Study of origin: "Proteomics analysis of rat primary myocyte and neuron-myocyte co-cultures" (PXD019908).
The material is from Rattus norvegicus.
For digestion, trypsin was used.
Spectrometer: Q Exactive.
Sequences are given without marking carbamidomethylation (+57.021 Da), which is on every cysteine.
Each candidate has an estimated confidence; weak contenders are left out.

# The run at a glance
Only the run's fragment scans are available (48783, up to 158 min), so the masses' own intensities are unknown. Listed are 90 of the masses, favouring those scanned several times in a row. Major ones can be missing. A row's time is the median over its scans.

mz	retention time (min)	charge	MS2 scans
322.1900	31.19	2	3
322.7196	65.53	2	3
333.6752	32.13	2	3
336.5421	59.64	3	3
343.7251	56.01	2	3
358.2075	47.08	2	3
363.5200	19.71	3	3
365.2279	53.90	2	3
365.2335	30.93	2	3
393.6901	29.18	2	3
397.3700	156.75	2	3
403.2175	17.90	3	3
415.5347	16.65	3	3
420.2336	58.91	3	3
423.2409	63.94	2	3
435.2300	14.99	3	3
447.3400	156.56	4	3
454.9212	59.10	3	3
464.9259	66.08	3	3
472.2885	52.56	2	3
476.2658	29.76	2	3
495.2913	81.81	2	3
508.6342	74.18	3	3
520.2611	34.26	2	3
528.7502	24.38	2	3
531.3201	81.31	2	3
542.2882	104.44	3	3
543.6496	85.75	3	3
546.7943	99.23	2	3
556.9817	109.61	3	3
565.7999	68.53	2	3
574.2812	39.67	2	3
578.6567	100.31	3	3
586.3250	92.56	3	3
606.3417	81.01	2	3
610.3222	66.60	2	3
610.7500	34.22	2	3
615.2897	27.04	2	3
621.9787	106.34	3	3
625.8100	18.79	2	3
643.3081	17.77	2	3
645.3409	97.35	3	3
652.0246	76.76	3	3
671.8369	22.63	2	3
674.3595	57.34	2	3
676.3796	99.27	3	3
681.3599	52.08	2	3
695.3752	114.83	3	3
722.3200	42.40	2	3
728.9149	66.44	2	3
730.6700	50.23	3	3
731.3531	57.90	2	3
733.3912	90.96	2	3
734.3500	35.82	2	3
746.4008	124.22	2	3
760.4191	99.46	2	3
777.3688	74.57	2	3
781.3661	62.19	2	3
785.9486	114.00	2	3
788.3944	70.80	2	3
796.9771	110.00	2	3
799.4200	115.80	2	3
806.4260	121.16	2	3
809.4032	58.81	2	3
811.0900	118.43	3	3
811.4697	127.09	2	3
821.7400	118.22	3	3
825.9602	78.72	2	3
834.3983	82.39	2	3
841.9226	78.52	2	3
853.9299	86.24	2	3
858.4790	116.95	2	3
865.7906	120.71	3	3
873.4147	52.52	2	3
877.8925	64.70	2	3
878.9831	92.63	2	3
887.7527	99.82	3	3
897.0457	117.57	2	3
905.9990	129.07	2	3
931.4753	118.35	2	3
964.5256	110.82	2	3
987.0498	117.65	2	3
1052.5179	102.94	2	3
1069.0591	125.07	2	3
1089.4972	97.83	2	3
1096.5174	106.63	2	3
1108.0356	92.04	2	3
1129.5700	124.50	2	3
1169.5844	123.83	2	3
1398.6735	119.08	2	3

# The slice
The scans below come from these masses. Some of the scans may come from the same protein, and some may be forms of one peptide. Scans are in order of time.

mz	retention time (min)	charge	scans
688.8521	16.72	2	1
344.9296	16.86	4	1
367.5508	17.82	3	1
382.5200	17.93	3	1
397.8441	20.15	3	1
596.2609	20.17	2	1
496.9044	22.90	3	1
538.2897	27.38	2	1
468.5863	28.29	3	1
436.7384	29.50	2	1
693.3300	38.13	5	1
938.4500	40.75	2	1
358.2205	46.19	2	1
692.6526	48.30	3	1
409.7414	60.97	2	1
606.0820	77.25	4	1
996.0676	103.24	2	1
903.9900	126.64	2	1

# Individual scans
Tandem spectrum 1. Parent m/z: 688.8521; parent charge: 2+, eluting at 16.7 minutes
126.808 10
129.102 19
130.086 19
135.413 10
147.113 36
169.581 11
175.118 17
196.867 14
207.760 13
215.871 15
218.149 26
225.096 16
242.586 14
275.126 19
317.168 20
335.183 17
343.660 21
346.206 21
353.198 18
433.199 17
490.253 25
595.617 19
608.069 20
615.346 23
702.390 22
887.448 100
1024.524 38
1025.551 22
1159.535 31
Peak assignments:
* 147.113 = y1
* 218.149 = y2
* 346.206 = y4
* 615.346 = y7
* 702.390 = y8
* 887.448 = y10
* 1024.524 = y11
* 353.198 = b3
* 490.253 = b4
* 129.102 = y1-H2O
* 130.086 = y1-NH3
* 335.183 = b3-H2O
* 225.096 = int. SH
* 275.126 = int. HH
First choice: KSHHANSPTAGAAK
Probability correct: 99%

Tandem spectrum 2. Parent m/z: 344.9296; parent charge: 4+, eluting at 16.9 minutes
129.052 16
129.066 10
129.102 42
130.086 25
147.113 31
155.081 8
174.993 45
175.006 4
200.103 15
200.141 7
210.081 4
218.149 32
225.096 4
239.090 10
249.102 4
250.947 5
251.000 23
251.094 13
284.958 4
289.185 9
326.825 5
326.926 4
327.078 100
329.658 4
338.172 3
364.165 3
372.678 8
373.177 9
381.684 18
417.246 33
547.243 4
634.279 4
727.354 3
Peak assignments:
* 147.113 = y1
* 218.149 = y2
* 289.185 = y3
* 417.246 = y5
* 338.172 = b6²⁺
* 381.684 = b7²⁺
* 129.102 = y1-H2O
* 130.086 = y1-NH3
* 200.141 = y2-H2O
* 329.658 = b6-NH3²⁺
* 372.678 = b7-H2O²⁺
* 373.177 = b7-NH3²⁺
* 200.103 = int. AGA
First choice: KSHHANSPTAGAAK
Probability correct: 90%

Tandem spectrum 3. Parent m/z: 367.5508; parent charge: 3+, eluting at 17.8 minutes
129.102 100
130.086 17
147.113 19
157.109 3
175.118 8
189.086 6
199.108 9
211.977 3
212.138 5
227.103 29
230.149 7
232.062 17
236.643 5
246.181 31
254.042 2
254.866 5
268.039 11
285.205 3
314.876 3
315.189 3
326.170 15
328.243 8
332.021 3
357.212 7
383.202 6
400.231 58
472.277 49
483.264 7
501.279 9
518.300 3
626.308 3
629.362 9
Peak assignments:
* 147.113 = y1
* 246.181 = y2
* 472.277 = y4
* 236.643 = y4²⁺
* 285.205 = b2
* 400.231 = b3
* 501.279 = b4
* 315.189 = b5²⁺
* 129.102 = y1-H2O
* 130.086 = y1-NH3
* 357.212 = y3-H2O
* 383.202 = b3-NH3
* 483.264 = b4-H2O
* 199.108 = int. PE-CO
* 212.138 = int. TK-H2O
* 227.103 = int. PE
* 230.149 = int. TK
* 326.170 = int. PEV
First choice: RKDTKPEVK
Probability correct: 99%

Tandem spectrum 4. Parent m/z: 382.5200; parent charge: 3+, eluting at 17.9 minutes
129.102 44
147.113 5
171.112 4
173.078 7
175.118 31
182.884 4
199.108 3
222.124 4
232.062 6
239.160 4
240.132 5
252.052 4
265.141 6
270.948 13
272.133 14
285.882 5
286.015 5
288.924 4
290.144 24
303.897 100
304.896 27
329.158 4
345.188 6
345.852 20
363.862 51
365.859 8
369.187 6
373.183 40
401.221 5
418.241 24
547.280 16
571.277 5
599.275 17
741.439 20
Peak assignments:
* 175.118 = y1
* 290.144 = y2
* 418.241 = y3
* 547.280 = y4
* 272.133 = b2
* 373.183 = b3
* 599.275 = b5
* 265.141 = y4-H2O²⁺
* 345.188 = a3
* 571.277 = a5
First choice: DRTPEEKDR
Probability correct: 90%

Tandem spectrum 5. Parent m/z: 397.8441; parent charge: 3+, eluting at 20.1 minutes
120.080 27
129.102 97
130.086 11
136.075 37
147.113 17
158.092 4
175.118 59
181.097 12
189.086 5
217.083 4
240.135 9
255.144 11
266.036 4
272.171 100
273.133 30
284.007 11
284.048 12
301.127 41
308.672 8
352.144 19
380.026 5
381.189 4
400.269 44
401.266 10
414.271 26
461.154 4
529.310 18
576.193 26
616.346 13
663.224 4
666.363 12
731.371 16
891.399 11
Peak assignments:
* 175.118 = y1
* 272.171 = y2
* 400.269 = y3
* 529.310 = y4
* 616.346 = y5
* 308.672 = y5²⁺
* 731.371 = y6
* 891.399 = y7
* 301.127 = b2
* 461.154 = b3
* 576.193 = b4
* 663.224 = b5
* 158.092 = y1-NH3
* 255.144 = y2-NH3
* 273.133 = a2
* 189.086 = int. SE-CO
* 217.083 = int. SE
* 136.075 = imm(Y)
First choice: HYCDSEKPR
Probability correct: 99%

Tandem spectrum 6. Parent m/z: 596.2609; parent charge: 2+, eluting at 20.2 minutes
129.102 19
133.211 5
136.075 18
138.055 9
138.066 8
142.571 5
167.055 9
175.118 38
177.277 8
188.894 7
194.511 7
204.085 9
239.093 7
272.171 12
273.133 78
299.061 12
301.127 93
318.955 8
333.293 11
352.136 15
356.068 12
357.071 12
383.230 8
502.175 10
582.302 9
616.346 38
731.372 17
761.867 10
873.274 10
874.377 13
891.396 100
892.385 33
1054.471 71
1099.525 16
Same neutral mass as scan 5, in a different charge state and at about the same time. The peaks in common include that scan's b2, y1, y2, y5, y6 and y7.
Peak assignments:
* 175.118 = y1
* 272.171 = y2
* 616.346 = y5
* 731.372 = y6
* 891.396 = y7
* 1054.471 = y8
* 301.127 = b2
* 874.377 = y7-NH3
* 273.133 = a2
* 136.075 = imm(Y)
First choice: HYCDSEKPR
Probability correct: 99%

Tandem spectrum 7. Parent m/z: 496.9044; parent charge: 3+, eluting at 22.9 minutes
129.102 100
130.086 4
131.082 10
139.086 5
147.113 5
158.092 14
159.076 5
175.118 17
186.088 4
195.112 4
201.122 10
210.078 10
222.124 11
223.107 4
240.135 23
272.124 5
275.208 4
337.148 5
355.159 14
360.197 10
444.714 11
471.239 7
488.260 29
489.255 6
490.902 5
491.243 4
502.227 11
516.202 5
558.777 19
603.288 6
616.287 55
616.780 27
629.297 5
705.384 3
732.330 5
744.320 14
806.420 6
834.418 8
Peak assignments:
* 175.118 = y1
* 360.197 = y3
* 488.260 = y4
* 603.288 = y5
* 732.330 = y6
* 444.714 = y7²⁺
* 502.227 = y8²⁺
* 558.777 = y9²⁺
* 616.287 = y10²⁺
* 158.092 = y1-NH3
* 471.239 = y4-NH3
* 240.135 = b2-H2O
* 355.159 = b3-H2O
* 490.902 = prec-H2O³⁺
* 186.088 = int. QG
* 516.202 = int. DRED
First choice: EKDLDREDQGQR
Probability correct: 99%

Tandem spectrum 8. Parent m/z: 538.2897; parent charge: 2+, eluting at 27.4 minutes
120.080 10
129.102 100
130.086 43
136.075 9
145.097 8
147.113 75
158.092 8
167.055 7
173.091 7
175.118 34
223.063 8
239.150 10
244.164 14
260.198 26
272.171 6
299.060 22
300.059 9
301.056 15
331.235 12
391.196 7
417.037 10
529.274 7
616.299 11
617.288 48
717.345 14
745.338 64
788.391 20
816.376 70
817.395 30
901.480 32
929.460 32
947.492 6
Peak assignments:
* 147.113 = y1
* 260.198 = y2
* 331.235 = y3
* 529.274 = b5
* 616.299 = b6
* 745.338 = b7
* 816.376 = b8
* 929.460 = b9
* 129.102 = y1-H2O
* 130.086 = y1-NH3
* 239.150 = b2-NH3
* 717.345 = a7
* 788.391 = a8
First choice: VRGESSEALK
Probability correct: 99%

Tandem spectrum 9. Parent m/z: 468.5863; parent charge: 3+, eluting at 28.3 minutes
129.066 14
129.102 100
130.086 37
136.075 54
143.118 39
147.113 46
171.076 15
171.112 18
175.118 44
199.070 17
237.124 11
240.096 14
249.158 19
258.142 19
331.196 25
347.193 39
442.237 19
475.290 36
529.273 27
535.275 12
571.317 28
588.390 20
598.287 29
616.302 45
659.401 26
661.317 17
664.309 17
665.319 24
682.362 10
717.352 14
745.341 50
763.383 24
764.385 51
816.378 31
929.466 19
Compared with scan 8, the neutral mass is about 328.17 Da heavier. Recurring here: that scan's b5, b6, b7, b8, b9 and y1. Moved by the same mass: that scan's y3 to 659.401 (y6 here).
Peak assignments:
* 147.113 = y1
* 347.193 = y3
* 475.290 = y4
* 659.401 = y6
* 442.237 = b4
* 529.273 = b5
* 616.302 = b6
* 745.341 = b7
* 816.378 = b8
* 929.466 = b9
* 129.102 = y1-H2O
* 130.086 = y1-NH3
* 258.142 = y2-H2O
* 598.287 = b6-H2O
* 717.352 = a7
First choice: VRGESSEALKAEK
Probability correct: 99%

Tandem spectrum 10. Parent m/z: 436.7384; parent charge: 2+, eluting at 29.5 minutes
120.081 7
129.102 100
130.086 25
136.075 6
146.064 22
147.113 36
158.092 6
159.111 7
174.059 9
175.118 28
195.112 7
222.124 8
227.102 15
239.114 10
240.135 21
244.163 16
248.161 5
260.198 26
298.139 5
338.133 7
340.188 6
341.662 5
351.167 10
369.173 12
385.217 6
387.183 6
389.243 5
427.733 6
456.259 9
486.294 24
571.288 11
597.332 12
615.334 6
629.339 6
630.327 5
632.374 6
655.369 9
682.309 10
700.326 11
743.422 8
Peak assignments:
* 147.113 = y1
* 260.198 = y2
* 389.243 = y3
* 486.294 = y4
* 615.334 = y5
* 743.422 = y6
* 387.183 = b3
* 129.102 = y1-H2O
* 130.086 = y1-NH3
* 597.332 = y5-H2O
* 240.135 = b2-H2O
* 369.173 = b3-H2O
* 298.139 = b5-H2O²⁺
* 427.733 = prec-H2O²⁺
* 340.188 = int. PEL
First choice: EKEPELK
Probability correct: 99%

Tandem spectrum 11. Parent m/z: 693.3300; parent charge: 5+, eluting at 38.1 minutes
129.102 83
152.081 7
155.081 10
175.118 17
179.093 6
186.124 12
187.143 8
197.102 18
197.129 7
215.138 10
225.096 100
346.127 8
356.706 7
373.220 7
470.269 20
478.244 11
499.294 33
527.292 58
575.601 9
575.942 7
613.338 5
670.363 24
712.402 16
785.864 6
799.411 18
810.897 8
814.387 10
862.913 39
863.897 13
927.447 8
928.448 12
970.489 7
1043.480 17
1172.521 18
Peak assignments:
* 175.118 = y1
* 373.220 = y3
* 470.269 = y4
* 527.292 = y5
* 712.402 = y7
* 356.706 = y7²⁺
* 970.489 = y9
* 785.864 = y15²⁺
* 814.387 = y16²⁺
* 862.913 = y17²⁺
* 575.601 = y17³⁺
* 225.096 = b2
* 478.244 = b5
* 197.102 = a2
* 155.081 = int. PG
* 186.124 = int. GK
First choice: HSPGVSKEDSEEQTVKPGPEEGTSEEGKGPPTR
Probability correct: 90%
Looks chimeric with: LTEDEEGNPQVR, 2+, precursor 693.83. Ions: b2 215.138, y4 499.294, y5 613.338, y6 670.363, y8 928.448

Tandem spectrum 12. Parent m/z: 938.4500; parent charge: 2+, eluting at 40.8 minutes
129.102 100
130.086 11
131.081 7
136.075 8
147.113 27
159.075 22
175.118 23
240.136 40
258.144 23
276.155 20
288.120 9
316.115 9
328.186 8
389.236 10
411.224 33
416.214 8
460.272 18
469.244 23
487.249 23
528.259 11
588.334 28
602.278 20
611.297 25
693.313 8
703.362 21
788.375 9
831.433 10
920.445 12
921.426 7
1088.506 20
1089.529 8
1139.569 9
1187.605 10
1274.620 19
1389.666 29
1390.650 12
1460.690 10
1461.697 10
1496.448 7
Peak assignments:
* 147.113 = y1
* 276.155 = y2
* 389.236 = y3
* 460.272 = y4
* 588.334 = y6
* 703.362 = y7
* 831.433 = y8
* 1088.506 = y10
* 1187.605 = y11
* 1274.620 = y12
* 1389.666 = y13
* 1460.690 = y14
* 159.075 = b2
* 288.120 = b3
* 416.214 = b4
* 487.249 = b5
* 602.278 = b6
* 788.375 = b8
* 129.102 = y1-H2O
* 130.086 = y1-NH3
* 258.144 = y2-H2O
* 469.244 = b5-H2O
* 131.081 = a2
* 1461.697 = y14 iso1
First choice: SAEKADSVEQQDGAALEK
Probability correct: 99%

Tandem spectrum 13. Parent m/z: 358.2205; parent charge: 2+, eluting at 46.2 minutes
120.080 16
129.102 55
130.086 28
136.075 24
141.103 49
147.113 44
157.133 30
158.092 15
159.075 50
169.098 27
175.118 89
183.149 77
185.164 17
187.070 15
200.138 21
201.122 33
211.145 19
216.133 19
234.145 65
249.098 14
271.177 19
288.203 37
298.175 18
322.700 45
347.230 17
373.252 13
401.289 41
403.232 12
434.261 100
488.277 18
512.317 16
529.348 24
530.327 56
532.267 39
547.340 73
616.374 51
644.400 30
Peak assignments:
* 147.113 = y1
* 234.145 = y2
* 347.230 = y3
* 434.261 = y4
* 547.340 = y5
* 644.400 = y6
* 322.700 = y6²⁺
* 169.098 = b2
* 129.102 = y1-H2O
* 130.086 = y1-NH3
* 216.133 = y2-H2O
* 141.103 = a2
* 183.149 = int. PI-CO
* 201.122 = int. IS
* 211.145 = int. PI
* 298.175 = int. PIS
First choice: APISLSK
Probability correct: 95%

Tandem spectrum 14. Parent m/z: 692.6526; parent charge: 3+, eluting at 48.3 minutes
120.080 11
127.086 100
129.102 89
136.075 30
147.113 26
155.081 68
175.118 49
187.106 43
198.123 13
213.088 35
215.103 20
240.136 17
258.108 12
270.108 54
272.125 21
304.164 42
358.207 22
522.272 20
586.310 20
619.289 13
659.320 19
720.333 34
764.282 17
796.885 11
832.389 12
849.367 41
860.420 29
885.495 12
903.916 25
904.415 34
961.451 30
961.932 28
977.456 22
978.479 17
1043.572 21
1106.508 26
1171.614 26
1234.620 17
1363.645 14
Peak assignments:
* 175.118 = y1
* 304.164 = y2
* 619.289 = y4
* 720.333 = y5
* 849.367 = y6
* 977.456 = y7
* 1106.508 = y8
* 1234.620 = y9
* 1363.645 = y10
* 860.420 = y14²⁺
* 903.916 = y15²⁺
* 961.451 = y16²⁺
* 155.081 = b2
* 270.108 = b3
* 127.086 = a2
* 213.088 = int. PD
* 258.108 = int. GAE
* 904.415 = y15²⁺ iso1
First choice: GPDSGAEVEKEKETWEER
Probability correct: 99%

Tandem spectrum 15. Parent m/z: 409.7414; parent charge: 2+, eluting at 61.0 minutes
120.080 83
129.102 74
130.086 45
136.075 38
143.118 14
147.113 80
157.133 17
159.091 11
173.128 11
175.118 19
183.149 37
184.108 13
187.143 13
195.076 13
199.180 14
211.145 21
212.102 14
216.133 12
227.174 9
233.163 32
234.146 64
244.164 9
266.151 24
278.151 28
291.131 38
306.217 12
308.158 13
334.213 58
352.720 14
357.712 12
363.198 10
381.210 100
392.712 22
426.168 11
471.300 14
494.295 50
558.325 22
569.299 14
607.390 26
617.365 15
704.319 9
Peak assignments:
* 147.113 = y1
* 234.146 = y2
* 381.210 = y3
* 494.295 = y4
* 352.720 = y6²⁺
* 212.102 = b2
* 129.102 = y1-H2O
* 130.086 = y1-NH3
* 216.133 = y2-H2O
* 363.198 = y3-H2O
* 195.076 = b2-NH3
* 308.158 = b3-NH3
* 184.108 = a2
* 183.149 = int. PI-CO
* 199.180 = int. II-CO
* 211.145 = int. PI
* 227.174 = int. II
* 558.325 = int. PIIFS
* 120.080 = imm(F)
First choice: NPIIFSK
Probability correct: 99%

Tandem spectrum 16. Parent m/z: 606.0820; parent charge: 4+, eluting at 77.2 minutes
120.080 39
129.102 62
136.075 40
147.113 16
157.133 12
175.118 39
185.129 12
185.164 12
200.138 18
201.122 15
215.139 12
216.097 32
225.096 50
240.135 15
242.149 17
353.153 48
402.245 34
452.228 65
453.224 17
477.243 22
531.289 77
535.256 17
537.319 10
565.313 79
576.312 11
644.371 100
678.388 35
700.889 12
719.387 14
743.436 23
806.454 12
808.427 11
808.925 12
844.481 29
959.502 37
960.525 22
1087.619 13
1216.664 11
Peak assignments:
* 175.118 = y1
* 402.245 = y3
* 531.289 = y4
* 644.371 = y5
* 743.436 = y6
* 844.481 = y7
* 959.502 = y8
* 1087.619 = y9
* 1216.664 = y10
* 700.889 = y12²⁺
* 808.427 = y14²⁺
* 225.096 = b2
* 353.153 = b3
* 452.228 = b4
* 565.313 = b5
* 678.388 = b6
* 806.454 = b7
* 157.133 = int. LA-CO
* 185.129 = int. LA
* 201.122 = int. TV
* 216.097 = int. QS
* 242.149 = int. LQ
* 808.925 = y14²⁺ iso1
First choice: SHQVLLQSQLAEKDTVIENLR
Probability correct: 99%

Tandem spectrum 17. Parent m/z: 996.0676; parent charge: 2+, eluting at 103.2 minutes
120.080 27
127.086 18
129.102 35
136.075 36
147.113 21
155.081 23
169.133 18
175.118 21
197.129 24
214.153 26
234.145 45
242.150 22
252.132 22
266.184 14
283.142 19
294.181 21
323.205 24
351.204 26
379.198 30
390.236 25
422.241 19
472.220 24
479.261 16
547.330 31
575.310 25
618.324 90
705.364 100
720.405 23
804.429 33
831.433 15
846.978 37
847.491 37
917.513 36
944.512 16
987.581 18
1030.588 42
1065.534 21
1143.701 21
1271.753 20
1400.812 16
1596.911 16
Peak assignments:
* 147.113 = y1
* 234.145 = y2
* 390.236 = y4
* 618.324 = y6
* 705.364 = y7
* 804.429 = y8
* 917.513 = y9
* 1030.588 = y10
* 1271.753 = y12
* 242.150 = b2
* 720.405 = b7
* 129.102 = y1-H2O
* 379.198 = b4-NH3
* 831.433 = b8-NH3
* 944.512 = b9-NH3
* 214.153 = a2
* 127.086 = int. GP-CO
* 155.081 = int. GP
* 169.133 = int. PV-CO
* 197.129 = int. PV
* 294.181 = int. PPV
* 351.204 = int. GPPV
* 422.241 = int. PPVQ
* 472.220 = int. PMGVS
First choice: QLGPPVQQIILVSPMGVSK
Probability correct: 99%

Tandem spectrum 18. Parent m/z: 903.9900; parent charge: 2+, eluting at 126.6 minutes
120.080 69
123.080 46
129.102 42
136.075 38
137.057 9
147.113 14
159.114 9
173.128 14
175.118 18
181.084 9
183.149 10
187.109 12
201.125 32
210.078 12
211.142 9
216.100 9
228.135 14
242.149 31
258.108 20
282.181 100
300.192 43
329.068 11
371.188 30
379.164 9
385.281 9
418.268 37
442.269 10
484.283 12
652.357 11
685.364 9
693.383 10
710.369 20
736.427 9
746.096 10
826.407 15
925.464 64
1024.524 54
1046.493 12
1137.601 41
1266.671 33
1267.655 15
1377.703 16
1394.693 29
Peak assignments:
* 147.113 = y1
* 418.268 = y4
* 710.369 = y6
* 925.464 = y8
* 1024.524 = y9
* 1137.601 = y10
* 1266.671 = y11
* 1394.693 = y12
* 187.109 = b2
* 300.192 = b3
* 129.102 = y1-H2O
* 1377.703 = y12-NH3
* 282.181 = b3-H2O
* 652.357 = b6-H2O
* 159.114 = a2
* 173.128 = int. SI-CO
* 201.125 = int. SI
* 216.100 = int. TN
* 242.149 = int. IQ
* 258.108 = int. QE
* 379.164 = int. TNY
* 442.269 = int. SIIQ
* 136.075 = imm(Y)
First choice: VSIIQELVTNYEASLK
Probability correct: 99%

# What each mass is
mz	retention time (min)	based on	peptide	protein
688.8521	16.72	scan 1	KSHHANSPTAGAAK	Mapre2
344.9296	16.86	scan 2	KSHHANSPTAGAAK	Mapre2
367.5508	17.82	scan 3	RKDTKPEVK	Map1a
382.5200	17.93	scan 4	DRTPEEKDR	Map1a
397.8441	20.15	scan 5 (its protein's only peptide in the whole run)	HYCDSEKPR	Tes (rests on one peptide)
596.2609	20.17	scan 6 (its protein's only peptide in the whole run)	HYCDSEKPR	Tes (rests on one peptide)
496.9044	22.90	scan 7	EKDLDREDQGQR	Map1a
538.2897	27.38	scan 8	VRGESSEALK	Map1a
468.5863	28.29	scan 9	VRGESSEALKAEK	Map1a
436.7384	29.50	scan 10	EKEPELK	Map1a
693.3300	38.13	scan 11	HSPGVSKEDSEEQTVKPGPEEGTSEEGKGPPTR	Map1a
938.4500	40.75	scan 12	SAEKADSVEQQDGAALEK	Map1a
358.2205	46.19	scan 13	APISLSK	Map1a (or a close relative)
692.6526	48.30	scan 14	GPDSGAEVEKEKETWEER	Map1a
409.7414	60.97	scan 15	NPIIFSK	Fahd2a
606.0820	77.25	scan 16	SHQVLLQSQLAEKDTVIENLR	Uso1
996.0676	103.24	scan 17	QLGPPVQQIILVSPMGVSK	Uso1
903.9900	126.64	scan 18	VSIIQELVTNYEASLK	a variant or close relative of Naa15

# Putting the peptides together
- Scans 3, 4, 7, 8, 9, 10, 11, 12, 13 and 14: 10 peptides of Microtubule-associated protein 1A (Map1a, P34926). These scans cover residues 380-392, 449-457, 608-625, 1028-1060, 1325-1331, 1400-1411, 1458-1466, 1568-1585 and 2034-2040 of its 2774 residues. 1 of the peptides could also come from a close relative.
- Scans 16 and 17: 2 peptides of General vesicular transport factor p115 (Uso1, P41542). These scans cover residues 152-170 and 744-764 of its 959 residues.